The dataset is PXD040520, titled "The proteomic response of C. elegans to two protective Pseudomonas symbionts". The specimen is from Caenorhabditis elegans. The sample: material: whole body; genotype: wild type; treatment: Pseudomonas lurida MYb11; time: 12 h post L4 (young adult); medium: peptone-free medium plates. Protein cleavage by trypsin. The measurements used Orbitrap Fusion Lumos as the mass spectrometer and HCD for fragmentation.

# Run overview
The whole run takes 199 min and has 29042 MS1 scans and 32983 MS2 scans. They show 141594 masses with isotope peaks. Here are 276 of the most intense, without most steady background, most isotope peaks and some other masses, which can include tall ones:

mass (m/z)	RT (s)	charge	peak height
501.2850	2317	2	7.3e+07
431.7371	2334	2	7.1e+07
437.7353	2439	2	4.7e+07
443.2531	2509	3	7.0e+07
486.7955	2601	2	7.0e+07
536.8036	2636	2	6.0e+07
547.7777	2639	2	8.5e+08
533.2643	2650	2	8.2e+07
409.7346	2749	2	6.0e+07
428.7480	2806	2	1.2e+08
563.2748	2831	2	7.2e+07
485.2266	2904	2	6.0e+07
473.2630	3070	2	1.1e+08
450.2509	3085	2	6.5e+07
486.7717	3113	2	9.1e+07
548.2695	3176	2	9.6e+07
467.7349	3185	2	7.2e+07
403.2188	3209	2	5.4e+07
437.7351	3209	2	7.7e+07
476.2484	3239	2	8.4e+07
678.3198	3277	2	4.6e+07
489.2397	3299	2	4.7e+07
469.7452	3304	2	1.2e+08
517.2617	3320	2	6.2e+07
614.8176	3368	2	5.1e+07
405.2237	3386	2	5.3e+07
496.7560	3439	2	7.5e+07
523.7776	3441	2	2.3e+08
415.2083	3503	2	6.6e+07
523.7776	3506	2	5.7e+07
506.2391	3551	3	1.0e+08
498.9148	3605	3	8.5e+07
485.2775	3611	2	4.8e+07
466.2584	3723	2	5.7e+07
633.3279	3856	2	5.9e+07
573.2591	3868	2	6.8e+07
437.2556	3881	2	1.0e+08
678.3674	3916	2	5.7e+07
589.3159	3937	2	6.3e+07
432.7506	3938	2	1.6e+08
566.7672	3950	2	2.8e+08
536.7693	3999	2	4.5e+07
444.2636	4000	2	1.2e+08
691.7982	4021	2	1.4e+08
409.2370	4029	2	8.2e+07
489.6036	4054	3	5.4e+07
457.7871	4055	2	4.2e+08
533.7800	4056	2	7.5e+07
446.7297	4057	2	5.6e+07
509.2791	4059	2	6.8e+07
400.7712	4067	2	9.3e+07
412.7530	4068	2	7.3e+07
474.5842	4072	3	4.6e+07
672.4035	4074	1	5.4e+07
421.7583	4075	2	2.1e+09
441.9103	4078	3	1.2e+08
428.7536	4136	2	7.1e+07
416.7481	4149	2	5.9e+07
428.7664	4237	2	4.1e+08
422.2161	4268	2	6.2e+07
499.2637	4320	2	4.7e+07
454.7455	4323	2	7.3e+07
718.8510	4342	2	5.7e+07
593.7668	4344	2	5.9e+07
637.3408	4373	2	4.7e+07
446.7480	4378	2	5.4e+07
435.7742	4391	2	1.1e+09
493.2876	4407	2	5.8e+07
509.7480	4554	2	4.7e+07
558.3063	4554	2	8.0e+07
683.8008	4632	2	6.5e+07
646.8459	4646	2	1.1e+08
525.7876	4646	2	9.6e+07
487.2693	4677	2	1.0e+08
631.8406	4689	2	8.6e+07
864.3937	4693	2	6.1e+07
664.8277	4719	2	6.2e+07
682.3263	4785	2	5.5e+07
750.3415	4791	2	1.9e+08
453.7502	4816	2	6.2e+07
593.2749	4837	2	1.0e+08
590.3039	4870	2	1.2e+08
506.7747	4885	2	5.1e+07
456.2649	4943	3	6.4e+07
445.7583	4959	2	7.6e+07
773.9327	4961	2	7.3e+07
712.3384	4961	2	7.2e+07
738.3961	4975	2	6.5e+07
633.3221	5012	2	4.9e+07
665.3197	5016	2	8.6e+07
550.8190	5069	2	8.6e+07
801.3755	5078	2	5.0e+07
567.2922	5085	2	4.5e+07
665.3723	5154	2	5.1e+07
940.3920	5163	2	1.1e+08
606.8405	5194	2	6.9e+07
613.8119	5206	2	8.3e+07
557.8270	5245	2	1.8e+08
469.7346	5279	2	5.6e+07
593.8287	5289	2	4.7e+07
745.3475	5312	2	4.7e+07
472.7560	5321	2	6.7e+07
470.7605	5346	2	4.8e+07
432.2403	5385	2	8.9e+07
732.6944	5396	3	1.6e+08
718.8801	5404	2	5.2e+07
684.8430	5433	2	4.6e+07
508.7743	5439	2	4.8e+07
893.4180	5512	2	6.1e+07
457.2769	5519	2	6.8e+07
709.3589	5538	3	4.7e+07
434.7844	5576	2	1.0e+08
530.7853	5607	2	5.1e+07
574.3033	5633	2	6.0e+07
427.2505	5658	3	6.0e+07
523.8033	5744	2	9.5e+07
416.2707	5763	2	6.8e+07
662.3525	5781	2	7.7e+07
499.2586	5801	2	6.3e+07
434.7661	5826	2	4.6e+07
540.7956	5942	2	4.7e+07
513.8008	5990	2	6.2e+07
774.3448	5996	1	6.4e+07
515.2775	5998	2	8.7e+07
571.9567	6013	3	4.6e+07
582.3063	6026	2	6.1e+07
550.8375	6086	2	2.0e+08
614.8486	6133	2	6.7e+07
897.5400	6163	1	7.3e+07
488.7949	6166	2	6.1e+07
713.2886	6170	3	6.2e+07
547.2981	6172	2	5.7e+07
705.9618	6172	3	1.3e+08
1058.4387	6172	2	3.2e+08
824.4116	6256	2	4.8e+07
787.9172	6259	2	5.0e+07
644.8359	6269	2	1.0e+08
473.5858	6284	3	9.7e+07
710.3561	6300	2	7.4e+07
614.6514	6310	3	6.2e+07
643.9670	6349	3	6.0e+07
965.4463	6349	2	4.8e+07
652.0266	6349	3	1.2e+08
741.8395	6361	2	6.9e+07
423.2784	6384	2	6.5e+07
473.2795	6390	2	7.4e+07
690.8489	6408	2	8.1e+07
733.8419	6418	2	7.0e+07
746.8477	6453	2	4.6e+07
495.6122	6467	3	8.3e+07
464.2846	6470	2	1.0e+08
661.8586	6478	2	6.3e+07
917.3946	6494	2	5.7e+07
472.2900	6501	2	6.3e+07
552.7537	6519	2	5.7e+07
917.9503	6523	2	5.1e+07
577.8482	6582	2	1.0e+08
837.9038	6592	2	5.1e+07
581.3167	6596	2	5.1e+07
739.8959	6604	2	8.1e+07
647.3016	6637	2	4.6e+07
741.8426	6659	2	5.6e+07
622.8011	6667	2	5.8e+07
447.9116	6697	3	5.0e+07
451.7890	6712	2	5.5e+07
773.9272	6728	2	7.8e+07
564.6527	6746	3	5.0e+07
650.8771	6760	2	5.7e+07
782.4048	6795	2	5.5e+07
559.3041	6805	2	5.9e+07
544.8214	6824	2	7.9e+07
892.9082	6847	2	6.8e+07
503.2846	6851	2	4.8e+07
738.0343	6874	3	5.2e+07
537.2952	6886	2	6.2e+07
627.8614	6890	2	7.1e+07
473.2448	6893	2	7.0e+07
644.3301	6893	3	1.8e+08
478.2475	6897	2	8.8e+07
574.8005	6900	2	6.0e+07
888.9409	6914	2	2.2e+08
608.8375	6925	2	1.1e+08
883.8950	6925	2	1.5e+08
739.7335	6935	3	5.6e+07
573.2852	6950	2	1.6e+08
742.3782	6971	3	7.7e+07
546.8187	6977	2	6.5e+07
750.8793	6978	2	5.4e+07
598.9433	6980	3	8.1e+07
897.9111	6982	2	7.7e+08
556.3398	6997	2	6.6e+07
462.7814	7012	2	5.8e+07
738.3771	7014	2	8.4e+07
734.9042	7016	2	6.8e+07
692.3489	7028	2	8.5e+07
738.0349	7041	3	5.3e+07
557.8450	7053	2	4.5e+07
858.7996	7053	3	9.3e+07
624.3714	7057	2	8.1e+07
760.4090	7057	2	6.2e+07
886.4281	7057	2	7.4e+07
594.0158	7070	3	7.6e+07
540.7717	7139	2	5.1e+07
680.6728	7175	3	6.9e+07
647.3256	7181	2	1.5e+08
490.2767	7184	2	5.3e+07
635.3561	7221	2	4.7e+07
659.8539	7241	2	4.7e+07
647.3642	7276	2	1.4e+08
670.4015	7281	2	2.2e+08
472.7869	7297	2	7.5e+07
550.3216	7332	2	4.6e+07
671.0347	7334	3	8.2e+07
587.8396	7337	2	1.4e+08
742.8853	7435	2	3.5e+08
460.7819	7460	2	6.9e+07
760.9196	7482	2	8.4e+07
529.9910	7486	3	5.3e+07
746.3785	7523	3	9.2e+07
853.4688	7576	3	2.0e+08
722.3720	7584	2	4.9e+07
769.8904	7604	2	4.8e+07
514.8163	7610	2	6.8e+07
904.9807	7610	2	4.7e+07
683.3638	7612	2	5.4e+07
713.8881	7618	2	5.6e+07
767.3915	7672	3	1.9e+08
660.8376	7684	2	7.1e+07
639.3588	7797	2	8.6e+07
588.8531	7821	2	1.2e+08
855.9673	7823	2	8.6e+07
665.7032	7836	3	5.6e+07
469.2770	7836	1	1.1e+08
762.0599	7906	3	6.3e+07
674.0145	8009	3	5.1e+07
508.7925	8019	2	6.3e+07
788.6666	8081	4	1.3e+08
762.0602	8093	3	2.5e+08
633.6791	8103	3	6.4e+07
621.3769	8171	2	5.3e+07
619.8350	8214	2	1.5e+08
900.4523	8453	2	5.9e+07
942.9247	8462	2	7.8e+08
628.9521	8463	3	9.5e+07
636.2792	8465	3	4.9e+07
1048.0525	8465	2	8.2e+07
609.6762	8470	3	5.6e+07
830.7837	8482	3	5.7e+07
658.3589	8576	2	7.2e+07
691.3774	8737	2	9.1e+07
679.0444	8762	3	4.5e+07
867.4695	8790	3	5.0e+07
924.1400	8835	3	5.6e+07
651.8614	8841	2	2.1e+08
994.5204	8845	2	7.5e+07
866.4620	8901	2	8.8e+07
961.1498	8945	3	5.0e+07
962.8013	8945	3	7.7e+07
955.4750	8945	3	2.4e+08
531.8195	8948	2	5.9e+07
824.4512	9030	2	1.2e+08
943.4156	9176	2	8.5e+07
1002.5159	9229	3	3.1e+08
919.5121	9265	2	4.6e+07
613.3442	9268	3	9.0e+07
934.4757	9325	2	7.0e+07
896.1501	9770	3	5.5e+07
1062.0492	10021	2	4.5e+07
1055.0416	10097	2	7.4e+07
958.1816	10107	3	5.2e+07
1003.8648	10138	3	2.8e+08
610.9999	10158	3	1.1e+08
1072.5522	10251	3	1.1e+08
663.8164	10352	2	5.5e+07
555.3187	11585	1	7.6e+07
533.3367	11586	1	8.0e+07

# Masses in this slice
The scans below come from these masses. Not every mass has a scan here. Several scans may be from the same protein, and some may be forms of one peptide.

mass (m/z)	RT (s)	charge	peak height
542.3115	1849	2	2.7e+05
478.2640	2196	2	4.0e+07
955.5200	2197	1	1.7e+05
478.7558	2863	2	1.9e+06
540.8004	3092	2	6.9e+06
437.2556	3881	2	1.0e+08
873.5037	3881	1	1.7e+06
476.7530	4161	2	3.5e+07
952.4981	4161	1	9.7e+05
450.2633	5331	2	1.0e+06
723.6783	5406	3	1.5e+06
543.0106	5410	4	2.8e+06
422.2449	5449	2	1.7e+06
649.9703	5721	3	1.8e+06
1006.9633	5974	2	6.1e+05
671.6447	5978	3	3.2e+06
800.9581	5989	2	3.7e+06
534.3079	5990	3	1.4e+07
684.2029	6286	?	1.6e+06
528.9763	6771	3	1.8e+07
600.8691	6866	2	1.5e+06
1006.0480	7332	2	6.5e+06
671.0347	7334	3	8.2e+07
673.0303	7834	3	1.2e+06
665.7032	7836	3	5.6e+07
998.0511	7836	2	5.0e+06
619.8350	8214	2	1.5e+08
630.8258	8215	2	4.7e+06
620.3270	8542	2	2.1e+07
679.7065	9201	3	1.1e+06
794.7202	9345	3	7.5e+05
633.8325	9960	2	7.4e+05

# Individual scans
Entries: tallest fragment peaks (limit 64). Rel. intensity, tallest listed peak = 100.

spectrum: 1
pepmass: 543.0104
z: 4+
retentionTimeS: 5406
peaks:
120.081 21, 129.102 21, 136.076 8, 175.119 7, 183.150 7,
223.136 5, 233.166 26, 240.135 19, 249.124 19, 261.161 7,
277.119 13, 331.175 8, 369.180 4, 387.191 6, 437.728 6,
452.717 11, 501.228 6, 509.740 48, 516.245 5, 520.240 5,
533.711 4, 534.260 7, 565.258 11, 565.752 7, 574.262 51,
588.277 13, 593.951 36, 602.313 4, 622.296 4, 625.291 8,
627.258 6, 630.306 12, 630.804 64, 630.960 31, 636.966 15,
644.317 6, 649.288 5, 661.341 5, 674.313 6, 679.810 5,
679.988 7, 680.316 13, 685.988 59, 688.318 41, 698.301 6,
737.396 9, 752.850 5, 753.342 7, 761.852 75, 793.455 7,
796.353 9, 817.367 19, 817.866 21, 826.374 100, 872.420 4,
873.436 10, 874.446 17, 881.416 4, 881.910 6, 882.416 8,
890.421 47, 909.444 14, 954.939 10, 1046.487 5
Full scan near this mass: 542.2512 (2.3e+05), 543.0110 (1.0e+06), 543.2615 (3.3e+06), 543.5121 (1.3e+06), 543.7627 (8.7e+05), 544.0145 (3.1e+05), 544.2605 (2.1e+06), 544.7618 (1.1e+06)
Rank 1: IFEKEFDLENNESENRR (0.99)
Source protein: Vitellogenin-3 (vit-3, Q9N4J2) (or a close relative)
Assigned peaks: imm(F) (120.081), y_1 (175.119), y_3++ (223.136), a_2 (233.166), internal-FE-CO (249.124), b_2 (261.161), internal-FE (277.119), y_5++ (331.175), internal-EKE-H2O (369.180), internal-EKE (387.191), y_7++ (452.717), y_8-NH3++ (501.228), y_8++ (509.740), internal-KEFD (520.240), internal-FEKE (534.260), y_9-H2O++ (565.258), y_9-NH3++ (565.752), y_9++ (574.262), y_14+++ (593.951), y_10-NH3++ (622.296), y_10++ (630.804), y_15+++ (636.966), y_5-NH3 (644.317), y_5 (661.341), y_11-NH3++ (679.810), y_16+++ (685.988), y_11++ (688.318), y_12-H2O++ (752.850), y_12-NH3++ (753.342), y_12++ (761.852), y_13-H2O++ (817.367), y_13-NH3++ (817.866), y_13++ (826.374), y_14-H2O++ (881.416), y_14-NH3++ (881.910), y_14-NH3++ M+1 (882.416), y_14++ (890.421), b_7 (909.444), y_15++ (954.939)

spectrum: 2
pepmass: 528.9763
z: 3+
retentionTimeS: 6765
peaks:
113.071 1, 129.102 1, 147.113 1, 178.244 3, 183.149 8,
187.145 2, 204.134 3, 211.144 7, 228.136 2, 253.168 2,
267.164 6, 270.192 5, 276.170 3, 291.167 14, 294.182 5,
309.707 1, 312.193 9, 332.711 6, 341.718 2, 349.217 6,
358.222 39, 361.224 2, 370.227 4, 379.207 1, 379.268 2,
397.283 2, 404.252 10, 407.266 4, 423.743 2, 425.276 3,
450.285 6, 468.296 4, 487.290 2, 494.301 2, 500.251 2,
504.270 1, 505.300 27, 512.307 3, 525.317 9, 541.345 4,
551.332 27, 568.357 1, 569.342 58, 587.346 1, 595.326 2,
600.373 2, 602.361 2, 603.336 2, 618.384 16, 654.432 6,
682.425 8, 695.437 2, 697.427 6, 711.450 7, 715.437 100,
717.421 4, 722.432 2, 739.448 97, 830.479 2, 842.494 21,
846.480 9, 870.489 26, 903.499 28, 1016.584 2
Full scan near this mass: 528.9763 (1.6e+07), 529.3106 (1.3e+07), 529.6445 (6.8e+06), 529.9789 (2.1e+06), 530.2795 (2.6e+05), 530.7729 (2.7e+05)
Rank 1: RIPTTIGMPLTISGK (0.99)
Source protein: Vitellogenin-3 (vit-3, Q9N4J2) (or a close relative)
Assigned peaks: y_1-H2O (129.102), y_1 (147.113), internal-IP-CO (183.149), y_2 (204.134), internal-IP (211.144), b_2-NH3 (253.168), b_2 (270.192), b_5-H2O++ (276.170), y_3 (291.167), internal-IPT-H2O (294.182), internal-IPT (312.193), b_6-H2O++ (332.711), b_6++ (341.718), y_7-H2O++ (349.217), y_7++ (358.222), b_7-H2O++ (361.224), b_7++ (370.227), y_4 (404.252), y_8++ (423.743), internal-PLTI (425.276), b_4-H2O (450.285), b_4 (468.296), y_5-H2O (487.290), y_5 (505.300), internal-PLTIS (512.307), a_5 (541.345), b_5-H2O (551.332), b_5 (569.342), y_6-H2O (600.373), y_6 (618.384), a_6 (654.432), b_6 (682.425), y_7-H2O (697.427), a_7 (711.450), y_7 (715.437), b_7 (739.448), a_8 (842.494), y_8 (846.480), b_8 (870.489), y_9 (903.499), y_10 (1016.584)

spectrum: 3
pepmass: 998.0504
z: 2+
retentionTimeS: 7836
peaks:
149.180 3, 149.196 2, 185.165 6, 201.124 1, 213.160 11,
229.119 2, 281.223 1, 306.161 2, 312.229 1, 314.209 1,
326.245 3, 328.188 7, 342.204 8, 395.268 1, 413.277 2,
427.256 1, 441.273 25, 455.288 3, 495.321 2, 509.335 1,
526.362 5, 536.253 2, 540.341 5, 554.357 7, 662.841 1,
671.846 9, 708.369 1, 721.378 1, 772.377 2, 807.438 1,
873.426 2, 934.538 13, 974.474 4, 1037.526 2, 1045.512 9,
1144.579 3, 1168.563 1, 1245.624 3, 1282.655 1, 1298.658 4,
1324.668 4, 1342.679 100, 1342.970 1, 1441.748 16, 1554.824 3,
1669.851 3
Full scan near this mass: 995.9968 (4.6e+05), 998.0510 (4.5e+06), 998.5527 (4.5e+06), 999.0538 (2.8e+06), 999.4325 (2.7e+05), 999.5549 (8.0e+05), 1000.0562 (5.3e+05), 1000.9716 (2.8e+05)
Rank 1: LVLDIVPTVATTHVTEMR (0.99)
Source protein: Vitellogenin-3 (vit-3, Q9N4J2) (or a close relative)
Assigned peaks: a_2 (185.165), internal-TV (201.124), b_2 (213.160), internal-LD (229.119), y_2 (306.161), b_3 (326.245), internal-VLD (328.188), internal-LDI (342.204), a_4 (413.277), b_4 (441.273), a_5 (526.362), y_4 (536.253), b_5 (554.357), y_12-H2O++ (662.841), y_12++ (671.846), y_13++ (721.378), y_6 (772.377), y_7 (873.426), y_8 (974.474), y_9 (1045.512), y_10 (1144.579), y_11 (1245.624), y_12-H2O (1324.668), y_12 (1342.679), y_13 (1441.748), y_14 (1554.824), y_15 (1669.851)

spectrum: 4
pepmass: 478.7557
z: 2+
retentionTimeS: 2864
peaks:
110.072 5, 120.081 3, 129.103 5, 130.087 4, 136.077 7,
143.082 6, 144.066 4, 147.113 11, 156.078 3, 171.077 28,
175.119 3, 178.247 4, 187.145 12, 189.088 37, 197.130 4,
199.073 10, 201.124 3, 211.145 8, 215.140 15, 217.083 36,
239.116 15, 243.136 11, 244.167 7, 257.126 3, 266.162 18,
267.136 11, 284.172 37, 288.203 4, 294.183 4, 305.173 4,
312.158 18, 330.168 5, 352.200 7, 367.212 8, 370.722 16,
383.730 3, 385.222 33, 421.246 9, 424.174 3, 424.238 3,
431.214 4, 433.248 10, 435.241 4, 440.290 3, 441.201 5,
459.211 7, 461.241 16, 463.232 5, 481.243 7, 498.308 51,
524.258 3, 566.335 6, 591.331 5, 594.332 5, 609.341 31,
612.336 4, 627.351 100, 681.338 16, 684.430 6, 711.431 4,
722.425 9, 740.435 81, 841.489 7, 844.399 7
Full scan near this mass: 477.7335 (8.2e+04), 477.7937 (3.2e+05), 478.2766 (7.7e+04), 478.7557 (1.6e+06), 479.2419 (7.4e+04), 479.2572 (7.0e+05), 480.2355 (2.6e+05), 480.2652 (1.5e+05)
Rank 1: N(+0.98)TLEITHK (0.99)
Source protein: Vitellogenin-3 (vit-3, Q9N4J2) (or a close relative)
Assigned peaks: imm(H) (110.072), y_1-H2O (129.103), y_1-NH3 (130.087), y_1 (147.113), internal-TL-CO (187.145), a_2 (189.088), internal-TL-H2O (197.130), b_2-H2O (199.073), internal-TL (215.140), b_2 (217.083), internal-TH (239.116), internal-LE (243.136), y_2-H2O (266.162), y_2 (284.172), y_5-H2O++ (305.173), b_3-H2O (312.158), b_3 (330.168), internal-ITH (352.200), y_3-H2O (367.212), y_6++ (370.722), y_3 (385.222), y_7++ (421.246), a_4 (431.214), b_4-H2O (441.201), b_4 (459.211), internal-EITH (481.243), y_4 (498.308), y_5-H2O (609.341), y_5 (627.351), y_6-H2O (722.425), y_6 (740.435), y_7 (841.489)

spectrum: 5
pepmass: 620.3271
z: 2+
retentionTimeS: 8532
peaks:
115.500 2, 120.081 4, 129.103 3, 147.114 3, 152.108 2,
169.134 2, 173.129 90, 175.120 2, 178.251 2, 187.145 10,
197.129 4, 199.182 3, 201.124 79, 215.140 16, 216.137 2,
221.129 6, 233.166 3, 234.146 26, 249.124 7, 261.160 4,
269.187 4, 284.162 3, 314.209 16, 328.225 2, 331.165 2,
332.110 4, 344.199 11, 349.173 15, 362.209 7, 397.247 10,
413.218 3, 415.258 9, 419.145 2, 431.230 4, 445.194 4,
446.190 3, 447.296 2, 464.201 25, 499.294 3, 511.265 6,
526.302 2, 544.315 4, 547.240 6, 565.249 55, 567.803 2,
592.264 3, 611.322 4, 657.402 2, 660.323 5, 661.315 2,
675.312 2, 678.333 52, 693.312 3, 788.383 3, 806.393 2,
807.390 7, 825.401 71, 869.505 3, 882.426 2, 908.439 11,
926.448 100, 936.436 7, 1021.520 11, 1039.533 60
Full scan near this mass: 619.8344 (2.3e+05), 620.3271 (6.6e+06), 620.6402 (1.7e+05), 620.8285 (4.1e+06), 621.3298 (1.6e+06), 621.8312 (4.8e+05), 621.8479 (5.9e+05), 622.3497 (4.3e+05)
Rank 1: SLLTFLTN(+0.98)DSK (0.99)
Source protein: Vitellogenin-3 (vit-3, Q9N4J2) (or a close relative)
Assigned peaks: imm(F) (120.081), y_1-H2O (129.103), y_1 (147.114), a_2 (173.129), internal-LT-CO (187.145), internal-LT-H2O (197.129), b_2 (201.124), internal-LT (215.140), y_2-H2O (216.137), internal-TF-CO (221.129), internal-FL-CO (233.166), y_2 (234.146), internal-TF (249.124), internal-FL (261.160), b_3 (314.209), internal-LLT (328.225), y_3-H2O (331.165), internal-TN(+0.98)D (332.110), internal-LTF-H2O (344.199), y_3 (349.173), internal-LTF (362.209), b_4-H2O (397.247), b_4 (415.258), internal-TN(+0.98)DS (419.145), internal-LTN(+0.98)D (445.194), y_4-H2O (446.190), y_4 (464.201), y_9-H2O++ (511.265), b_5-H2O (544.315), y_5-H2O (547.240), y_5 (565.249), y_10-H2O++ (567.803), precursor-H2O++ (611.322), b_6-H2O (657.402), y_6-H2O (660.323), y_6 (678.333), y_7-H2O (807.390), y_7 (825.401), y_8-H2O (908.439), y_8 (926.448), y_9-H2O (1021.520), y_9 (1039.533)

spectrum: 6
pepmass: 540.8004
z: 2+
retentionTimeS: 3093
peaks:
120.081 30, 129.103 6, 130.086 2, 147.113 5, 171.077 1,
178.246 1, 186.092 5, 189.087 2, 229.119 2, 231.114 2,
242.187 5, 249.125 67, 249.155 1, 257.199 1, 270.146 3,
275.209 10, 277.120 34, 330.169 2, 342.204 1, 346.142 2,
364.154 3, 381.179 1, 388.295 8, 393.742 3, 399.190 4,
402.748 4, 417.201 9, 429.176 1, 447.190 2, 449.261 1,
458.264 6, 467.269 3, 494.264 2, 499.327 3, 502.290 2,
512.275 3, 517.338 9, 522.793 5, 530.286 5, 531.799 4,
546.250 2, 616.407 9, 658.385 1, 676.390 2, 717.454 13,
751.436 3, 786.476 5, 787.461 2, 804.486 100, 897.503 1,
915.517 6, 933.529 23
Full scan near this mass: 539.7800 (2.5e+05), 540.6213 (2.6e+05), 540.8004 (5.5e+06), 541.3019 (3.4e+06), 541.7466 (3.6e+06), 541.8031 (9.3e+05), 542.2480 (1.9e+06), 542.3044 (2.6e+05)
Rank 1: FESTVELKK (0.99)
Source protein: Vitellogenin-3 (vit-3, Q9N4J2) (or a close relative)
Assigned peaks: imm(F) (120.081), y_1-H2O (129.103), y_1-NH3 (130.086), y_1 (147.113), internal-ST-H2O (171.077), internal-ST (189.087), internal-VE (229.119), internal-LK (242.187), a_2 (249.125), y_2-H2O (257.199), y_2 (275.209), b_2 (277.120), internal-TVE (330.169), internal-VEL (342.204), b_3-H2O (346.142), b_3 (364.154), y_3 (388.295), y_7-H2O++ (393.742), y_7++ (402.748), internal-ESTV (417.201), b_4-H2O (447.190), y_8-H2O++ (458.264), y_8++ (467.269), y_4-H2O (499.327), y_4 (517.338), precursor-H2O++ (531.799), y_5 (616.407), y_6 (717.454), y_7-H2O (786.476), y_7-NH3 (787.461), y_7 (804.486), y_8-H2O (915.517), y_8 (933.529)

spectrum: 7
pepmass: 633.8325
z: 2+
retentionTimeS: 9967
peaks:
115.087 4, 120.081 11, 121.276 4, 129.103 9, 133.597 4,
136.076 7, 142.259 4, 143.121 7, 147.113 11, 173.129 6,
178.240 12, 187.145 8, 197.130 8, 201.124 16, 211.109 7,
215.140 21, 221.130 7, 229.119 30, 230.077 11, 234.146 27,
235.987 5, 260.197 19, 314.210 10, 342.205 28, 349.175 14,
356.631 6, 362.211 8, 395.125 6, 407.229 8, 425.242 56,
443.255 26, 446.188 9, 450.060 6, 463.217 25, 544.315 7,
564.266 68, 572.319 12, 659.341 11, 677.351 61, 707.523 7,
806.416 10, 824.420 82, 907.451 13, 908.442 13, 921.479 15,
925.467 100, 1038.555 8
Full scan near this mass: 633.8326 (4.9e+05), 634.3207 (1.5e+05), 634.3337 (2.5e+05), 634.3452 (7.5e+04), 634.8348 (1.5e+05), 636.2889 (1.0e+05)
Against scan 5, this peptide measures about 27.01 Da heavier. Shared peaks include scan 5's y_1, y_2 and y_3.
Rank 1: (+27.99)-SLLTFLTNDSK (0.90)
Source protein: Vitellogenin-3 (vit-3, Q9N4J2) (or a close relative)
Assigned peaks: imm(F) (120.081), y_1-H2O (129.103), y_1 (147.113), internal-LT-CO (187.145), internal-LT-H2O (197.130), a_2 (201.124), b_2-H2O (211.109), internal-LT (215.140), b_2 (229.119), internal-ND (230.077), y_2 (234.146), a_3 (314.210), b_3 (342.205), y_3 (349.175), internal-LTF (362.211), b_4-H2O (425.242), b_4 (443.255), y_4-NH3 (446.188), y_4 (463.217), y_5 (564.266), y_6-H2O (659.341), y_6 (677.351), y_7-H2O (806.416), y_7 (824.420), y_8-H2O (907.451), y_8-NH3 (908.442), y_8 (925.467), y_9 (1038.555)

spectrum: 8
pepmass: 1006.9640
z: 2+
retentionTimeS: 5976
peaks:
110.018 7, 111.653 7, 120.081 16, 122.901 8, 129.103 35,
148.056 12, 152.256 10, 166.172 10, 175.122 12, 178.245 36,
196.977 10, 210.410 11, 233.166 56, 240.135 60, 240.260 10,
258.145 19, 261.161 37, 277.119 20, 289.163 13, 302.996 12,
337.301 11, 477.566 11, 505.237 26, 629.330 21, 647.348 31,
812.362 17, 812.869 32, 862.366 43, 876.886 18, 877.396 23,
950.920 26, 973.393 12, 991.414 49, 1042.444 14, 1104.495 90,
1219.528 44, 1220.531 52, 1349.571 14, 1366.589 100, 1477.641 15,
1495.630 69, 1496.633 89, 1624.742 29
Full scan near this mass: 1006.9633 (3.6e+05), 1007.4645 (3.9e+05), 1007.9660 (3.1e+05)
Compared with scan 1, the neutral mass is about 156.10 Da lighter. Recurring here: that scan's b_2 and y_1. Moved by the same mass, divided by the ion's charge: that scan's y_5 to 505.237 (y_4 here), y_14++ to 812.362 (y_13++ here), y_15++ to 876.886 (y_14++ here).
Rank 1: IFEKEFDLENNESENR (0.99)
Source protein: Vitellogenin-3 (vit-3, Q9N4J2) (or a close relative)
Assigned peaks: imm(F) (120.081), y_1 (175.122), a_2 (233.166), internal-EK-H2O (240.135), internal-EK (258.145), b_2 (261.161), internal-FE (277.119), y_2 (289.163), y_4 (505.237), b_5-H2O (629.330), b_5 (647.348), y_13++ (812.362), y_13++ M+1 (812.869), y_7 (862.366), y_14++ (876.886), y_14++ M+1 (877.396), y_8-H2O (973.393), y_8 (991.414), y_9 (1104.495), y_10 (1219.528), y_10 M+1 (1220.531), y_11-NH3 (1349.571), y_11 (1366.589), y_12-H2O (1477.641), y_12 (1495.630), y_12 M+1 (1496.633)

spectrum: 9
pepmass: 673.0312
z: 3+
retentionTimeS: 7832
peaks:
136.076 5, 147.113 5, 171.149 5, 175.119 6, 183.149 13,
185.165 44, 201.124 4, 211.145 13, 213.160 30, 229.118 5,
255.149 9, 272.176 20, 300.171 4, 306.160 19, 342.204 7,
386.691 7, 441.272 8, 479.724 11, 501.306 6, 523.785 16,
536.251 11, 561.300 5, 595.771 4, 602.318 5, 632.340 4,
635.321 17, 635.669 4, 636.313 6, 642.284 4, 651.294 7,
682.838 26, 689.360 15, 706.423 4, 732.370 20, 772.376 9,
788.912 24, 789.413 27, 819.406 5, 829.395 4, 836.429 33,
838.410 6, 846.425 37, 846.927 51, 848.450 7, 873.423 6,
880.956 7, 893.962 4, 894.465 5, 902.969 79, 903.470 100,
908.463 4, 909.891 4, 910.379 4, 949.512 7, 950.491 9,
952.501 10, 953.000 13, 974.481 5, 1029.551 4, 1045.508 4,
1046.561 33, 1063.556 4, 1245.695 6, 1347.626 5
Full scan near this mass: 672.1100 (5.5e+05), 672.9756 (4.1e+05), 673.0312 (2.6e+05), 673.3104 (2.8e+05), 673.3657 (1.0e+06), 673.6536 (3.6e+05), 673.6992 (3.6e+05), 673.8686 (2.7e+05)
Rank 1: no confident match

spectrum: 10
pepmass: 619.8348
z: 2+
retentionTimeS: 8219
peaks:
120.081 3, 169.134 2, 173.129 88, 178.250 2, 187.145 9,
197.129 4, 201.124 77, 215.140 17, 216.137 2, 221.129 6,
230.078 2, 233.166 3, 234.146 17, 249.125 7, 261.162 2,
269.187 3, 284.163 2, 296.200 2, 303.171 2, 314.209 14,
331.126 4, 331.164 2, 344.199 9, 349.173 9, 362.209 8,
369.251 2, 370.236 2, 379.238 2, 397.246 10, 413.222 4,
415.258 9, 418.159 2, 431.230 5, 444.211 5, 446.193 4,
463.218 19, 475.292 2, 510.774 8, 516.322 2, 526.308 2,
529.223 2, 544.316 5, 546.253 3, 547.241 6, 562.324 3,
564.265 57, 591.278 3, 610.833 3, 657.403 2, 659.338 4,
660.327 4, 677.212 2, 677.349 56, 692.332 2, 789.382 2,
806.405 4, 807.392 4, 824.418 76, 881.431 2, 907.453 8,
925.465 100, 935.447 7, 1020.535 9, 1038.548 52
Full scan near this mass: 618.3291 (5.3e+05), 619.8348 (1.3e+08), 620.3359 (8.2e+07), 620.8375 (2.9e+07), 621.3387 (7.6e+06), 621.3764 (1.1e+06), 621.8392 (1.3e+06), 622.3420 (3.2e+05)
Compared with scan 5, the neutral mass is about 0.98 Da lighter. Recurring here: scan 5's b_2, b_3, b_4, y_2 and y_3. Moved by the same mass: scan 5's y_4 to 463.218, y_5 to 564.265, y_6 to 677.349, y_7 to 824.418, y_8 to 925.465.
Rank 1: SLLTFLTNDSK (0.99)
Source protein: Vitellogenin-3 (vit-3, Q9N4J2) (or a close relative)
Assigned peaks: imm(F) (120.081), a_2 (173.129), internal-LT-CO (187.145), internal-LT-H2O (197.129), b_2 (201.124), internal-LT (215.140), y_2-H2O (216.137), internal-TF-CO (221.129), internal-ND (230.078), internal-FL-CO (233.166), y_2 (234.146), internal-TF (249.125), internal-FL (261.162), b_3-H2O (296.200), b_3 (314.209), internal-TND (331.126), y_3-H2O (331.164), internal-LTF-H2O (344.199), y_3 (349.173), internal-LTF (362.209), b_4-H2O (397.246), b_4 (415.258), internal-TNDS (418.159), internal-LTND (444.211), y_4-NH3 (446.193), y_4 (463.218), internal-LLTF (475.292), y_9-H2O++ (510.774), b_5-H2O (544.316), y_5-H2O (546.253), y_5-NH3 (547.241), b_5 (562.324), y_5 (564.265), precursor-H2O++ (610.833), b_6-H2O (657.403), y_6-H2O (659.338), y_6-NH3 (660.327), y_6 (677.349), y_7-H2O (806.405), y_7-NH3 (807.392), y_7 (824.418), y_8-H2O (907.453), y_8 (925.465), y_9-H2O (1020.535), y_9 (1038.548)

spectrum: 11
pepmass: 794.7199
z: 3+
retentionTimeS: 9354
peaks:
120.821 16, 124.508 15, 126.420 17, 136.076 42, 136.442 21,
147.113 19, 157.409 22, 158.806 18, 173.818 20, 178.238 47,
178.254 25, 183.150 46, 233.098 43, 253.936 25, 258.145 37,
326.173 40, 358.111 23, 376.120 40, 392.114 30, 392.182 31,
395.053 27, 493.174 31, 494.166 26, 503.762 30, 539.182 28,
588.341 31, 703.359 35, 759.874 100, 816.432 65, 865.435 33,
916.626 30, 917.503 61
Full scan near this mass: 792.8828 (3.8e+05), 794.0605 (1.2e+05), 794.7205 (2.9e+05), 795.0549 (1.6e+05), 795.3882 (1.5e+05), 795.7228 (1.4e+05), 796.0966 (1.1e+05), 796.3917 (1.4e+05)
Rank 1: EMDYIVLPIDM(+15.99)ETIDNVVEK (0.90)
Source protein: Vitellogenin-3 (vit-3, Q9N4J2) (or a close relative)
Assigned peaks: imm(Y) (136.076), y_1 (147.113), a_2 (233.098), y_2-H2O (258.145), internal-PID (326.173), b_3-H2O (358.111), b_3 (376.120), internal-DM(+15.99)E (392.114), internal-DYI (392.182), b_4 (539.182), y_5 (588.341), y_6 (703.359), y_13++ (759.874), y_7 (816.432), y_8 (917.503)

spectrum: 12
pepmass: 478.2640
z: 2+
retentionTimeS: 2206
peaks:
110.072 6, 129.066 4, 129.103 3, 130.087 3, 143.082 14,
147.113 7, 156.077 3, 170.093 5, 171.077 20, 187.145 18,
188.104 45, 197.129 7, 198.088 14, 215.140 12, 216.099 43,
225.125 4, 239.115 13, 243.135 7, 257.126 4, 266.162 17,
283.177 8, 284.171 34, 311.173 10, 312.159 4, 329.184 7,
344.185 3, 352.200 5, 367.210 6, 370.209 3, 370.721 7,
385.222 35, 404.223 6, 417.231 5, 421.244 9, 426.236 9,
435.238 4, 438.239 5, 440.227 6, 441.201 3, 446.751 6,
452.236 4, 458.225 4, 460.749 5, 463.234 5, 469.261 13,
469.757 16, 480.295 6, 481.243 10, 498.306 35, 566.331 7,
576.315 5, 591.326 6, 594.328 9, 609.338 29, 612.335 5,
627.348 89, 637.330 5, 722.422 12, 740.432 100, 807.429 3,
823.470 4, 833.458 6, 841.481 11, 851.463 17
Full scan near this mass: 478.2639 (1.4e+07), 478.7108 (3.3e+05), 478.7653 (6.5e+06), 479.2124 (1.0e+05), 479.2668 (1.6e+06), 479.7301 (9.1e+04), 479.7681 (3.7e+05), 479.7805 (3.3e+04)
Against scan 4, the neutral mass is about 0.98 Da lighter. Recurring here: scan 4's y_2, y_3, y_4, y_5, y_6, y_6++, y_7 and y_7++. Shifted by that mass: that scan's b_2 to 216.099, b_3 to 329.184, b_4 to 458.225.
Rank 1: NTLEITHK (0.99)
Source protein: Vitellogenin-3 (vit-3, Q9N4J2) (or a close relative)
Assigned peaks: imm(H) (110.072), y_1-H2O (129.103), y_1-NH3 (130.087), y_1 (147.113), internal-TL-CO (187.145), a_2 (188.104), internal-TL-H2O (197.129), b_2-H2O (198.088), internal-TL (215.140), b_2 (216.099), internal-LE-H2O (225.125), internal-TH (239.115), internal-LE (243.135), y_2-H2O (266.162), y_2 (284.171), b_3-H2O (311.173), b_3-NH3 (312.159), b_3 (329.184), internal-TLE (344.185), internal-ITH (352.200), y_3-H2O (367.210), y_6++ (370.721), y_3 (385.222), y_7++ (421.244), b_4-NH3 (441.201), b_4 (458.225), precursor-H2O++ (469.261), precursor-NH3++ (469.757), y_4-H2O (480.295), internal-EITH (481.243), y_4 (498.306), y_5-H2O (609.338), y_5 (627.348), y_6-H2O (722.422), y_6 (740.432), y_7-H2O (823.470), y_7 (841.481)

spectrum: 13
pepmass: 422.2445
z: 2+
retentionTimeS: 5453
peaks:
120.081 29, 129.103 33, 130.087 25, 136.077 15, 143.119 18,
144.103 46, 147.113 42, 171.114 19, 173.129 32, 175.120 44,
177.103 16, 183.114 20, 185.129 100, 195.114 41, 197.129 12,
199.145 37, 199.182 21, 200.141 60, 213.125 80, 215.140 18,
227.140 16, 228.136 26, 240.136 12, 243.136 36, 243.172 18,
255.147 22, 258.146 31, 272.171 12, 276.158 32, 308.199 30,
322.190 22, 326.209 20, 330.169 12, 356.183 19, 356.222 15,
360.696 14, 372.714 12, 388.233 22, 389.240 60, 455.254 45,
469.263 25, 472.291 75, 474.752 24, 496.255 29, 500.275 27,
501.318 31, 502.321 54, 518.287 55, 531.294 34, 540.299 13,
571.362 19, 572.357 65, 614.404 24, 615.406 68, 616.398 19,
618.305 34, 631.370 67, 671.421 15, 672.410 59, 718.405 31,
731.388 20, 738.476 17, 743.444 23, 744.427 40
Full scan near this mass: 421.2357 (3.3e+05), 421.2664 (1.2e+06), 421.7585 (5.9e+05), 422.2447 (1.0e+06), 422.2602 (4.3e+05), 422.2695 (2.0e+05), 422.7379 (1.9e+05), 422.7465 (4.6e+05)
Rank 1: (+26.02)-VSIELEK (0.80)
Source protein: Vitellogenin-3 (vit-3, Q9N4J2) (or a close relative), if the peptide is right
Assigned peaks: y_1-H2O (129.103), y_1-NH3 (130.087), y_1 (147.113), a_2 (185.129), b_2-H2O (195.114), b_2 (213.125), y_2-H2O (258.146), y_2 (276.158), b_3-H2O (308.199), b_3 (326.209), internal-SIE (330.169), internal-IEL (356.222), y_3 (389.240), b_4 (455.254), y_4-H2O (500.275), y_4 (518.287), y_5 (631.370), y_6 (718.405)

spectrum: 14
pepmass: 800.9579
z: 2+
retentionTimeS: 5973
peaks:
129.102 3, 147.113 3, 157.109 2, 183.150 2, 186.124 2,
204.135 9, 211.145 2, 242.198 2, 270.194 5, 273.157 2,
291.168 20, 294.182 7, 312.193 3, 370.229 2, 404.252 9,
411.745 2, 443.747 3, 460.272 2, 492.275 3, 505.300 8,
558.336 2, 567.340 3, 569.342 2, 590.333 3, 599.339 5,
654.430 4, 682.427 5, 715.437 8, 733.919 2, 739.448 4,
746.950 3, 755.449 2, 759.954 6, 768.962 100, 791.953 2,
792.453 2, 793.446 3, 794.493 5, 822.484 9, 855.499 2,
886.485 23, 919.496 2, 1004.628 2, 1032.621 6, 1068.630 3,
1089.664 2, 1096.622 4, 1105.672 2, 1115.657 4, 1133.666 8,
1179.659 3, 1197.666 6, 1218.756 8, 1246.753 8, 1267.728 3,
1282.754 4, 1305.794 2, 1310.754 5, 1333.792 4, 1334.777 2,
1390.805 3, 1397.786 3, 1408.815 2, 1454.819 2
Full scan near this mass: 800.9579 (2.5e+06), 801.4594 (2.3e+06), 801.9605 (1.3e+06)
Against scan 2, this peptide measures about 15.99 Da heavier. Recurring here: that scan's b_7, b_7++, y_1, y_2, y_3, y_4, y_5 and y_7. Shifted by that mass: scan 2's b_8 to 886.485, y_9 to 919.496.
Rank 1: RIPTTIGM(+15.99)PLTISGK (0.99)
Source protein: Vitellogenin-3 (vit-3, Q9N4J2) (or a close relative)
Assigned peaks: y_1-H2O (129.102), y_1 (147.113), y_2-H2O (186.124), y_2 (204.135), a_2 (242.198), b_2 (270.194), y_3-H2O (273.157), y_3 (291.168), internal-IPT-H2O (294.182), internal-IPT (312.193), b_7++ (370.229), y_4 (404.252), b_8++ (443.747), b_9++ (492.275), y_5 (505.300), b_5 (569.342), b_11-H2O++ (590.333), b_11++ (599.339), a_6 (654.430), b_6 (682.427), y_7 (715.437), b_7 (739.448), precursor-CH4SO++ (768.962), precursor-H2O++ (791.953), precursor-NH3++ (792.453), b_8-CH4SO (822.484), y_9-CH4SO (855.499), b_8 (886.485), y_9 (919.496), b_10-CH4SO (1032.621), a_10 (1068.630), b_10 (1096.622), b_11-CH4SO (1133.666), b_11-H2O (1179.659), b_11 (1197.666), b_12-CH4SO (1246.753), y_13-CH4SO (1267.728), a_12 (1282.754), b_12 (1310.754), b_13-CH4SO (1333.792), b_14-CH4SO (1390.805), b_13 (1397.786), b_14 (1454.819)

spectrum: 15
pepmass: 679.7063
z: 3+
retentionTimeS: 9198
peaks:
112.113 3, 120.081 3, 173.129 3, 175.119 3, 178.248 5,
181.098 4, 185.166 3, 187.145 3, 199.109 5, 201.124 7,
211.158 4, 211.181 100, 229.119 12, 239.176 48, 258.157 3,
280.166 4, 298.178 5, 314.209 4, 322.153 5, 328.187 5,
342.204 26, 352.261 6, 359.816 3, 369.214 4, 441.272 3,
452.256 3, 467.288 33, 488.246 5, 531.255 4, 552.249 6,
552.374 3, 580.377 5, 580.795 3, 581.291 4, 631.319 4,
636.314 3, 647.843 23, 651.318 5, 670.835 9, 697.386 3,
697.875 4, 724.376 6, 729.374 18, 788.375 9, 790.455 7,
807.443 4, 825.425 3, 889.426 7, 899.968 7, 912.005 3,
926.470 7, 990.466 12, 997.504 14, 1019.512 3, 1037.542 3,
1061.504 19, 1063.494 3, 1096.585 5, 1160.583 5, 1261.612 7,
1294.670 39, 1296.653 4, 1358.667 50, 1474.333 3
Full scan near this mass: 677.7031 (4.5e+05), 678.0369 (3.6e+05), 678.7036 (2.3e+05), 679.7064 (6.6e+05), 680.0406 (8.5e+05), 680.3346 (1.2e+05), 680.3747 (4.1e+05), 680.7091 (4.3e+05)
Rank 1: (+26.02)-LVLDIVPTVATTHVTEM(+15.99)R (0.85)
Source protein: Vitellogenin-3 (vit-3, Q9N4J2) (or a close relative)
Assigned peaks: a_1 (112.113), internal-TV-CO (173.129), y_1 (175.119), internal-PT-H2O (181.098), internal-PT (199.109), internal-TV (201.124), a_2 (211.181), internal-LD (229.119), b_2 (239.176), y_2-CH4SO (258.157), internal-VPT-H2O (280.166), internal-VPT (298.178), y_2 (322.153), internal-VLD (328.187), internal-LDI (342.204), b_3 (352.261), internal-PTVA (369.214), internal-VLDI (441.272), b_4 (467.288), y_4-CH4SO (488.246), y_9++ (531.255), y_4 (552.249), a_5 (552.374), b_5 (580.377), y_10++ (580.795), y_11++ (631.319), y_5 (651.318), y_12-H2O++ (670.835), y_6-CH4SO (724.376), y_13++ (729.374), y_6 (788.375), y_7-CH4SO (825.425), y_7 (889.426), y_16++ (899.968), y_8-CH4SO (926.470), y_8 (990.466), y_9-CH4SO (997.504), y_9 (1061.504), y_10-CH4SO (1096.585), y_10 (1160.583), y_11 (1261.612), y_12 (1358.667)

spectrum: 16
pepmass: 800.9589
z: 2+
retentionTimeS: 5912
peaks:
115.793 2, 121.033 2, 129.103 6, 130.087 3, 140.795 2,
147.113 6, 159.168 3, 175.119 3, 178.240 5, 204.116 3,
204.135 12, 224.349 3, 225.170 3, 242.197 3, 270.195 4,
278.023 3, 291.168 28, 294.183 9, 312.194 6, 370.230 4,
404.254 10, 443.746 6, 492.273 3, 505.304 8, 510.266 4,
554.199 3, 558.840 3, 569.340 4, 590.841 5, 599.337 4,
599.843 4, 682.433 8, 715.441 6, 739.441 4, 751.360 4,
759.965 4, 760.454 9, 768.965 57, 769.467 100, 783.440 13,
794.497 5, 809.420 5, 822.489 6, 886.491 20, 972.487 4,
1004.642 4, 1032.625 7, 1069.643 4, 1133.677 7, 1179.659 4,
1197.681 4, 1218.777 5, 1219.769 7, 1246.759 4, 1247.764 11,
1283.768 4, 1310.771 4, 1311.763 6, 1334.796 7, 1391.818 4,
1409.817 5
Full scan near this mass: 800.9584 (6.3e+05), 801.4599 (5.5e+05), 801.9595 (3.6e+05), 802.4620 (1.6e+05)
The same precursor as scan 14. Shared peaks include scan 14's b_11++, b_12, y_1, y_2, y_3, y_4, y_5 and y_7.
Rank 1: RIPTTIGM(+15.99)PLTISGK (0.99)
Source protein: Vitellogenin-3 (vit-3, Q9N4J2) (or a close relative)
Assigned peaks: y_1-H2O (129.103), y_1-NH3 (130.087), y_1 (147.113), y_2 (204.135), a_2 (242.197), b_2 (270.195), y_3 (291.168), internal-IPT-H2O (294.183), internal-IPT (312.194), b_7++ (370.230), y_4 (404.254), b_8++ (443.746), b_9++ (492.273), y_5 (505.304), b_5 (569.340), b_11++ (599.337), b_11++ M+1 (599.843), b_6 (682.433), y_7 (715.441), b_7 (739.441), precursor-CH4SO++ (768.965), precursor-CH4SO++ M+1 (769.467), b_8-CH4SO (822.489), b_8 (886.491), b_10-CH4SO (1032.625), b_11-CH4SO (1133.677), b_11-H2O (1179.659), b_11 (1197.681), b_12-CH4SO (1246.759), b_12 (1310.771), b_12 M+1 (1311.763)

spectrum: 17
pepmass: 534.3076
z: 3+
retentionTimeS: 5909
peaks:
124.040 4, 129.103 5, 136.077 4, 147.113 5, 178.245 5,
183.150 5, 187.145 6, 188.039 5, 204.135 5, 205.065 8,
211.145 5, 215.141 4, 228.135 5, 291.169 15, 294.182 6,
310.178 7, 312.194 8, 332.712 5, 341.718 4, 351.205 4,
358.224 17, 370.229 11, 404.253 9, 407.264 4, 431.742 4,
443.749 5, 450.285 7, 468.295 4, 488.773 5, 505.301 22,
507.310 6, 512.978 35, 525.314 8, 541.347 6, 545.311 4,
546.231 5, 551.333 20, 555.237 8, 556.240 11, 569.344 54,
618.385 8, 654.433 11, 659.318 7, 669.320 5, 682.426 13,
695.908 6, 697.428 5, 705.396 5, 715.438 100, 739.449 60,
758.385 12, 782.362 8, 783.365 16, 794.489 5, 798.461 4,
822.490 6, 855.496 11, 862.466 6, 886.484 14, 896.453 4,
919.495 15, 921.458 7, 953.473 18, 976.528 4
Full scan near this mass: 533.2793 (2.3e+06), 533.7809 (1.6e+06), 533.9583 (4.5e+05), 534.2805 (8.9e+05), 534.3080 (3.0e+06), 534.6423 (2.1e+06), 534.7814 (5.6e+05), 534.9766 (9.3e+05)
Same neutral mass as scan 14, in a different charge state. Recurring here: scan 14's b_8++, y_1, y_2, y_3, y_4, y_5, y_7 and y_9.
Rank 1: RIPTTIGM(+15.99)PLTISGK (0.99)
Source protein: Vitellogenin-3 (vit-3, Q9N4J2) (or a close relative)
Assigned peaks: y_1-H2O (129.103), y_1 (147.113), internal-IP-CO (183.150), internal-TI-CO (187.145), y_2 (204.135), internal-GM(+15.99) (205.065), internal-IP (211.145), internal-TI (215.141), y_3 (291.169), internal-IPT-H2O (294.182), internal-IPT (312.194), b_6-H2O++ (332.712), b_6++ (341.718), y_7++ (358.224), b_7++ (370.229), y_4 (404.253), y_8++ (431.742), b_8++ (443.749), b_4-H2O (450.285), b_4 (468.295), y_5 (505.301), precursor-CH4SO+++ (512.978), a_5 (541.347), b_5-H2O (551.333), b_5 (569.344), y_6 (618.385), a_6 (654.433), b_6 (682.426), y_7-H2O (697.428), y_7 (715.438), b_7 (739.449), b_8-CH4SO (822.490), y_9-CH4SO (855.496), b_8 (886.484), y_9 (919.495)

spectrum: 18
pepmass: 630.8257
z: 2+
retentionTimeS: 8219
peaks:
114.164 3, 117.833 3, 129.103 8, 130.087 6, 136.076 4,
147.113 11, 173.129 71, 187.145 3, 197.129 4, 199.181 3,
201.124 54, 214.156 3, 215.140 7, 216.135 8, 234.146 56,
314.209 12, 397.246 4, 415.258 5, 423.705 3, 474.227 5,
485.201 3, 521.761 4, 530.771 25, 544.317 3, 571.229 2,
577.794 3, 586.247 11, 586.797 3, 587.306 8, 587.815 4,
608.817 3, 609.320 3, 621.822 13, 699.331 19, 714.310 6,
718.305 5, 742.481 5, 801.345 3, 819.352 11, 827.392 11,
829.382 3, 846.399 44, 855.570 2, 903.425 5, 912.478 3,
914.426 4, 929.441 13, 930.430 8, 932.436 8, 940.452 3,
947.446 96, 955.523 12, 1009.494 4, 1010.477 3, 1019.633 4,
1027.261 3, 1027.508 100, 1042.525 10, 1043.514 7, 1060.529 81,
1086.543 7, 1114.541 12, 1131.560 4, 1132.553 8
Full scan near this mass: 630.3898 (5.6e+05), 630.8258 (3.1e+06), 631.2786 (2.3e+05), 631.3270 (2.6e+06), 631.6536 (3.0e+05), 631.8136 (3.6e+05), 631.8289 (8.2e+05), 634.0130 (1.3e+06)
Relative to scan 10, the neutral mass is about 21.98 Da heavier. Recurring here: scan 10's b_2, b_3, b_4 and y_2. Moved by the same mass: that scan's y_4 to 485.201, y_5 to 586.247, y_6 to 699.331, y_7 to 846.399, y_8 to 947.446.
Rank 1: SLLTFLTNDSK plus a sodium ion in place of a proton (+21.982 Da), site not determined (0.90)
Source protein: Vitellogenin-3 (vit-3, Q9N4J2) (or a close relative)
Assigned peaks: y_1-H2O (129.103), y_1-NH3 (130.087), y_1 (147.113), a_2 (173.129), internal-LT-CO (187.145), internal-LT-H2O (197.129), b_2 (201.124), internal-LT (215.140), y_2-H2O (216.135), y_2 (234.146), b_3 (314.209), b_4-H2O (397.246), b_4 (415.258), y_7++ (423.705), y_8++ (474.227), y_4 (485.201), y_9-H2O++ (521.761), y_9++ (530.771), b_5-H2O (544.317), y_5 (586.247), y_10++ (587.306), precursor-H2O++ (621.822), y_6 (699.331), y_7-NH3 (829.382), y_7 (846.399), y_8-H2O (929.441), y_8-NH3 (930.430), y_8 (947.446), b_9-H2O (1009.494), b_9-NH3 (1010.477), b_9 (1027.508), y_9-H2O (1042.525), y_9-NH3 (1043.514), y_9 (1060.529), a_10 (1086.543), b_10 (1114.541)

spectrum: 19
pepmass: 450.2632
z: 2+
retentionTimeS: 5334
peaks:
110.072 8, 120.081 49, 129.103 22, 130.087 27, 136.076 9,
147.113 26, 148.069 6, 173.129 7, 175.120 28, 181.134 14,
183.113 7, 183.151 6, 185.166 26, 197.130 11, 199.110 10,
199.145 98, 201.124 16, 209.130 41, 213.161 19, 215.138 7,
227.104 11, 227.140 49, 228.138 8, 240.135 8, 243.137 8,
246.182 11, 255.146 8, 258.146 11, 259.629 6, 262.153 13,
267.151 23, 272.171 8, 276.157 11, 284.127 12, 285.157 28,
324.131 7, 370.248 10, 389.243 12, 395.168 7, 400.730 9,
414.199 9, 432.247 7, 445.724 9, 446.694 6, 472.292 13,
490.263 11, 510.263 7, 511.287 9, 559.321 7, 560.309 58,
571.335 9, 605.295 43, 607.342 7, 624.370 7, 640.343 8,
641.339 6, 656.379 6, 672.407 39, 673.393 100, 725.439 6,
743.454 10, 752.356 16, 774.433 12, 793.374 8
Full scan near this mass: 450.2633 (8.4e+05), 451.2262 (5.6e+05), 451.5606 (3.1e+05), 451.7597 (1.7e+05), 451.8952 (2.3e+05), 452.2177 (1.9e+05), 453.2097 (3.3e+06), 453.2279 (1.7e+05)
Rank 1: (+26.02)-VTIGNLEK (0.85)
Source protein: Vitellogenin-3 (vit-3, Q9N4J2) (or a close relative)
Assigned peaks: y_1-H2O (129.103), y_1-NH3 (130.087), y_1 (147.113), internal-TI-H2O (197.130), a_2 (199.145), b_2-H2O (209.130), internal-TI (215.138), b_2 (227.140), internal-NL (228.138), y_4-H2O++ (243.137), y_2-H2O (258.146), y_2 (276.157), internal-IGN (285.157), y_3 (389.243), internal-GNLE (414.199), b_5 (511.287), y_5 (560.309), b_6-NH3 (607.342), b_6 (624.370), y_6 (673.393), y_7 (774.433)

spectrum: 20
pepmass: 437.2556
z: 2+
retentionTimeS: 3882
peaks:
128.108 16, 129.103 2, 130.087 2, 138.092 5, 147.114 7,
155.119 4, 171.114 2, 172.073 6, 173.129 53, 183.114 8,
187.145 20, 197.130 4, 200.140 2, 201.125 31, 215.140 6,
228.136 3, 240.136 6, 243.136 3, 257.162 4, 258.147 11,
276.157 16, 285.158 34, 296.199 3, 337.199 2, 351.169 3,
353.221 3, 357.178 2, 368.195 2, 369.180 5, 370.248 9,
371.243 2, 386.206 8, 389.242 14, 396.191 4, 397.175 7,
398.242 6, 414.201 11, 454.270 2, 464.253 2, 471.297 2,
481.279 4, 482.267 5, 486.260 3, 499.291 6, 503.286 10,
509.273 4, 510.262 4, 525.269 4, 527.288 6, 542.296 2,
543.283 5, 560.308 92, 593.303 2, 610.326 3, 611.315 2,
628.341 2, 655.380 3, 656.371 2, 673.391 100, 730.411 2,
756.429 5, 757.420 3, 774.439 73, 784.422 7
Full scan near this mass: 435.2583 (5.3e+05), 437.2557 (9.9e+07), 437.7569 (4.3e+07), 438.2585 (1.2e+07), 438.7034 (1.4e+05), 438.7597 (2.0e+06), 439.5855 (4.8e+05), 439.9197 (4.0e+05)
Against scan 19, this peptide measures about 26.02 Da lighter. Shared peaks include that scan's y_1, y_2, y_3, y_5, y_6 and y_7. Moved by the same mass: that scan's b_2 to 201.125.
Rank 1: VTIGNLEK (0.99)
Source protein: Vitellogenin-3 (vit-3, Q9N4J2) (or a close relative)
Assigned peaks: y_1-H2O (129.103), y_1-NH3 (130.087), y_1 (147.114), internal-IG (171.114), internal-GN (172.073), a_2 (173.129), b_2-H2O (183.114), internal-TI-CO (187.145), internal-TI-H2O (197.130), internal-NL-CO (200.140), b_2 (201.125), internal-TI (215.140), internal-NL (228.136), internal-LE (243.136), y_2-H2O (258.147), y_2 (276.157), internal-IGN (285.158), b_3-H2O (296.199), y_6++ (337.199), b_4-H2O (353.221), internal-NLE (357.178), internal-TIGN (386.206), y_3 (389.242), internal-IGNL (398.242), internal-GNLE (414.201), y_4-NH3 (486.260), y_4 (503.286), y_5-H2O (542.296), y_5-NH3 (543.283), y_5 (560.308), y_6-H2O (655.380), y_6-NH3 (656.371), y_6 (673.391), y_7-H2O (756.429), y_7-NH3 (757.420), y_7 (774.439)

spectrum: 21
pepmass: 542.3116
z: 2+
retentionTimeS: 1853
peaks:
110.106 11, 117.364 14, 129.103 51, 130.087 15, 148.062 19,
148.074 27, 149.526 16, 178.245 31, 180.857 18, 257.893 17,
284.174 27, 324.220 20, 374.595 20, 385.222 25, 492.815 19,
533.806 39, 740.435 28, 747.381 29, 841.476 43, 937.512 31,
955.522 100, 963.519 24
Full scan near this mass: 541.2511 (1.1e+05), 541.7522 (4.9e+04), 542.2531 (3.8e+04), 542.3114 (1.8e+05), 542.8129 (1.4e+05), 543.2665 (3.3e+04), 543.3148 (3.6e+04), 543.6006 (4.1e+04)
Compared with scan 12, this peptide measures about 128.10 Da heavier. Shared peaks include that scan's y_2, y_3, y_6 and y_7.
Rank 1: KNTLEITHK (0.99)
Source protein: Vitellogenin-3 (vit-3, Q9N4J2) (or a close relative)
Assigned peaks: y_1-H2O (129.103), y_1-NH3 (130.087), y_2 (284.174), y_3 (385.222), precursor-NH3++ (533.806), y_6 (740.435), y_7 (841.476), b_8 (937.512), y_8 (955.522)

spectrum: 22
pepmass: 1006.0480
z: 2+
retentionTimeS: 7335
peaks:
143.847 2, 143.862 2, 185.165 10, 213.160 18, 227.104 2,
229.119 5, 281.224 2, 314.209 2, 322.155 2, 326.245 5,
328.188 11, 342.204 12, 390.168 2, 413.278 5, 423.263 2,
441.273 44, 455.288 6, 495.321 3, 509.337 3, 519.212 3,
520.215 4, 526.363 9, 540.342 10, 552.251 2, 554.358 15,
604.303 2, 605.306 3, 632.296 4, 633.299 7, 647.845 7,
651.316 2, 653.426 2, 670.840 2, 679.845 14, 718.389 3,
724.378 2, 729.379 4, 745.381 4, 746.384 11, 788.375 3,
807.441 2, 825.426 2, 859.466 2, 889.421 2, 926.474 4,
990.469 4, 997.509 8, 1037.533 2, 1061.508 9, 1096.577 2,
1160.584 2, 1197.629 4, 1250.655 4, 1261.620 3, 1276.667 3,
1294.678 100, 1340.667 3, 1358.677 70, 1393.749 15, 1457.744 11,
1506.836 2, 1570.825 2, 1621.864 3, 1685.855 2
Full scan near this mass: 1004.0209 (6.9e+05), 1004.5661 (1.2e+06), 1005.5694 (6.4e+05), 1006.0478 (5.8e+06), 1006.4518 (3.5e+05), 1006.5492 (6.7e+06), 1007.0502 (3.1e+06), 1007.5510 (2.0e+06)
Compared with scan 3, the neutral mass is about 16.00 Da heavier. Recurring here: that scan's b_2, b_3, b_4 and b_5. Moved by the same mass: that scan's y_2 to 322.155, y_4 to 552.251, y_6 to 788.375, y_7 to 889.421, y_8 to 990.469.
Rank 1: LVLDIVPTVATTHVTEM(+15.99)R (0.99)
Source protein: Vitellogenin-3 (vit-3, Q9N4J2) (or a close relative)
Assigned peaks: a_2 (185.165), b_2 (213.160), internal-LD (229.119), y_2 (322.155), b_3 (326.245), internal-VLD (328.188), internal-LDI (342.204), a_4 (413.278), b_4-H2O (423.263), b_4 (441.273), a_5 (526.363), y_4 (552.251), b_5 (554.358), y_5-H2O (633.299), y_12-CH4SO++ (647.845), y_5 (651.316), b_6 (653.426), y_12-H2O++ (670.840), y_12++ (679.845), y_6-CH4SO (724.378), y_13++ (729.379), y_6 (788.375), y_7-CH4SO (825.426), y_7 (889.421), y_8-CH4SO (926.474), y_8 (990.469), y_9-CH4SO (997.509), y_9 (1061.508), y_10-CH4SO (1096.577), y_10 (1160.584), y_11-CH4SO (1197.629), y_11 (1261.620), y_12-CH4SO (1294.678), y_12-H2O (1340.667), y_12 (1358.677), y_13-CH4SO (1393.749), y_13 (1457.744), y_14-CH4SO (1506.836), y_14 (1570.825), y_15-CH4SO (1621.864), y_15 (1685.855)

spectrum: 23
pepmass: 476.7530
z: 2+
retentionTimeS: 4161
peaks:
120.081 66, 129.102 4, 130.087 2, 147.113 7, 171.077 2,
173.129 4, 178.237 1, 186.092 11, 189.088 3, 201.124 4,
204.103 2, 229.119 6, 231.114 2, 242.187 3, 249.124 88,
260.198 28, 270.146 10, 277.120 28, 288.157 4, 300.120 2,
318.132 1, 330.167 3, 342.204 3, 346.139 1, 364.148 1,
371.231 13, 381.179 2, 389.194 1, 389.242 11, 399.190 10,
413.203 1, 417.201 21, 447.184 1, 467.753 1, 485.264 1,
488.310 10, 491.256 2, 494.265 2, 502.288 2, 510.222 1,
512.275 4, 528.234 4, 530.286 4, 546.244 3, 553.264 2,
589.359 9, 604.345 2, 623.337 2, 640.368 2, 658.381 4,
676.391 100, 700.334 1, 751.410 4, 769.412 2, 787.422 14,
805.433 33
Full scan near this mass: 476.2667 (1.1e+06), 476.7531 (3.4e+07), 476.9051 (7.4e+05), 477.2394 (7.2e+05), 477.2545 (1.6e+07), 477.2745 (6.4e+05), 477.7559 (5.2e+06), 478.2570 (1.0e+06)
Against scan 6, the neutral mass is about 128.09 Da lighter. Shared peaks include that scan's b_2, b_3 and y_1. Shifted by that mass: that scan's y_3 to 260.198 (y_2 here), y_4 to 389.242 (y_3 here), y_5 to 488.310 (y_4 here), y_6 to 589.359 (y_5 here), y_7 to 676.391 (y_6 here).
Rank 1: FESTVELK (0.99)
Source protein: Vitellogenin-3 (vit-3, Q9N4J2) (or a close relative)
Assigned peaks: imm(F) (120.081), y_1-H2O (129.102), y_1-NH3 (130.087), y_1 (147.113), internal-ST-H2O (171.077), internal-TV-CO (173.129), internal-ST (189.088), internal-TV (201.124), internal-VE (229.119), y_2-H2O (242.187), a_2 (249.124), y_2 (260.198), internal-STV-H2O (270.146), b_2 (277.120), internal-STV (288.157), internal-EST-H2O (300.120), internal-EST (318.132), internal-TVE (330.167), internal-VEL (342.204), b_3-H2O (346.139), b_3 (364.148), y_3-H2O (371.231), y_3 (389.242), internal-ESTV (417.201), precursor-H2O++ (467.753), y_4 (488.310), y_5 (589.359), y_6-H2O (658.381), y_6 (676.391), y_7-H2O (787.422), y_7 (805.433)

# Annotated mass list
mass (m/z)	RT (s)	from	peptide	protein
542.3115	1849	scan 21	KNTLEITHK	vit-3 (or a close relative)
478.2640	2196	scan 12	NTLEITHK	vit-3 (or a close relative)
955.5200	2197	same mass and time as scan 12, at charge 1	NTLEITHK	vit-3 (or a close relative)
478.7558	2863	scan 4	N(+0.98)TLEITHK	vit-3 (or a close relative)
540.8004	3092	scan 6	FESTVELKK	vit-3 (or a close relative)
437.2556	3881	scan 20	VTIGNLEK	vit-3 (or a close relative)
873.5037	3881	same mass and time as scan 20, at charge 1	VTIGNLEK	vit-3 (or a close relative)
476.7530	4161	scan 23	FESTVELK	vit-3 (or a close relative)
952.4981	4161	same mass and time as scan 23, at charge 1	FESTVELK	vit-3 (or a close relative)
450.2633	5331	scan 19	(+26.02)-VTIGNLEK	vit-3 (or a close relative)
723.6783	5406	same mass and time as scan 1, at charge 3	IFEKEFDLENNESENRR	vit-3 (or a close relative)
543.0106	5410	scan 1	IFEKEFDLENNESENRR	vit-3 (or a close relative)
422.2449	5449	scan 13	(+26.02)-VSIELEK (uncertain)	vit-3 (or a close relative), if the peptide is right
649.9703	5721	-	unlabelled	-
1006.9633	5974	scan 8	IFEKEFDLENNESENR	vit-3 (or a close relative)
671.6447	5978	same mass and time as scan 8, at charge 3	IFEKEFDLENNESENR	vit-3 (or a close relative)
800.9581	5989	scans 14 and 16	RIPTTIGM(+15.99)PLTISGK	vit-3 (or a close relative)
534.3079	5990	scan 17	RIPTTIGM(+15.99)PLTISGK	vit-3 (or a close relative)
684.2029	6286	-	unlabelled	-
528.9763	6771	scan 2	RIPTTIGMPLTISGK	vit-3 (or a close relative)
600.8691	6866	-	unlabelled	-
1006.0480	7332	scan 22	LVLDIVPTVATTHVTEM(+15.99)R	vit-3 (or a close relative)
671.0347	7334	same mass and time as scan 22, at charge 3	LVLDIVPTVATTHVTEM(+15.99)R	vit-3 (or a close relative)
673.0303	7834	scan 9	unlabelled	-
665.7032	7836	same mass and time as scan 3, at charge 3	LVLDIVPTVATTHVTEMR	vit-3 (or a close relative)
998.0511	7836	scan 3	LVLDIVPTVATTHVTEMR	vit-3 (or a close relative)
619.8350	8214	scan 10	SLLTFLTNDSK	vit-3 (or a close relative)
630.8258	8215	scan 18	SLLTFLTNDSK, carrying a sodium ion in place of a proton (+21.982 Da) at an undetermined site	vit-3 (or a close relative)
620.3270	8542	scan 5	SLLTFLTN(+0.98)DSK	vit-3 (or a close relative)
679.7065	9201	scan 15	(+26.02)-LVLDIVPTVATTHVTEM(+15.99)R	vit-3 (or a close relative)
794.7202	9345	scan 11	EMDYIVLPIDM(+15.99)ETIDNVVEK	vit-3 (or a close relative)
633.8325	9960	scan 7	(+27.99)-SLLTFLTNDSK	vit-3 (or a close relative)

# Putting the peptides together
- Scans 1, 2, 3, 4, 5, 6, 7, 8, 10, 11, 12, 14, 15, 16, 17, 18, 19, 20, 21, 22 and 23: 11 peptides of Vitellogenin-3 (vit-3, Q9N4J2). These scans cover residues 775-794, 805-815, 830-844, 866-883, 907-923, 1024-1031 and 1042-1058 of its 1603 residues. Each could also come from a close relative. Scan 13 may belong here too.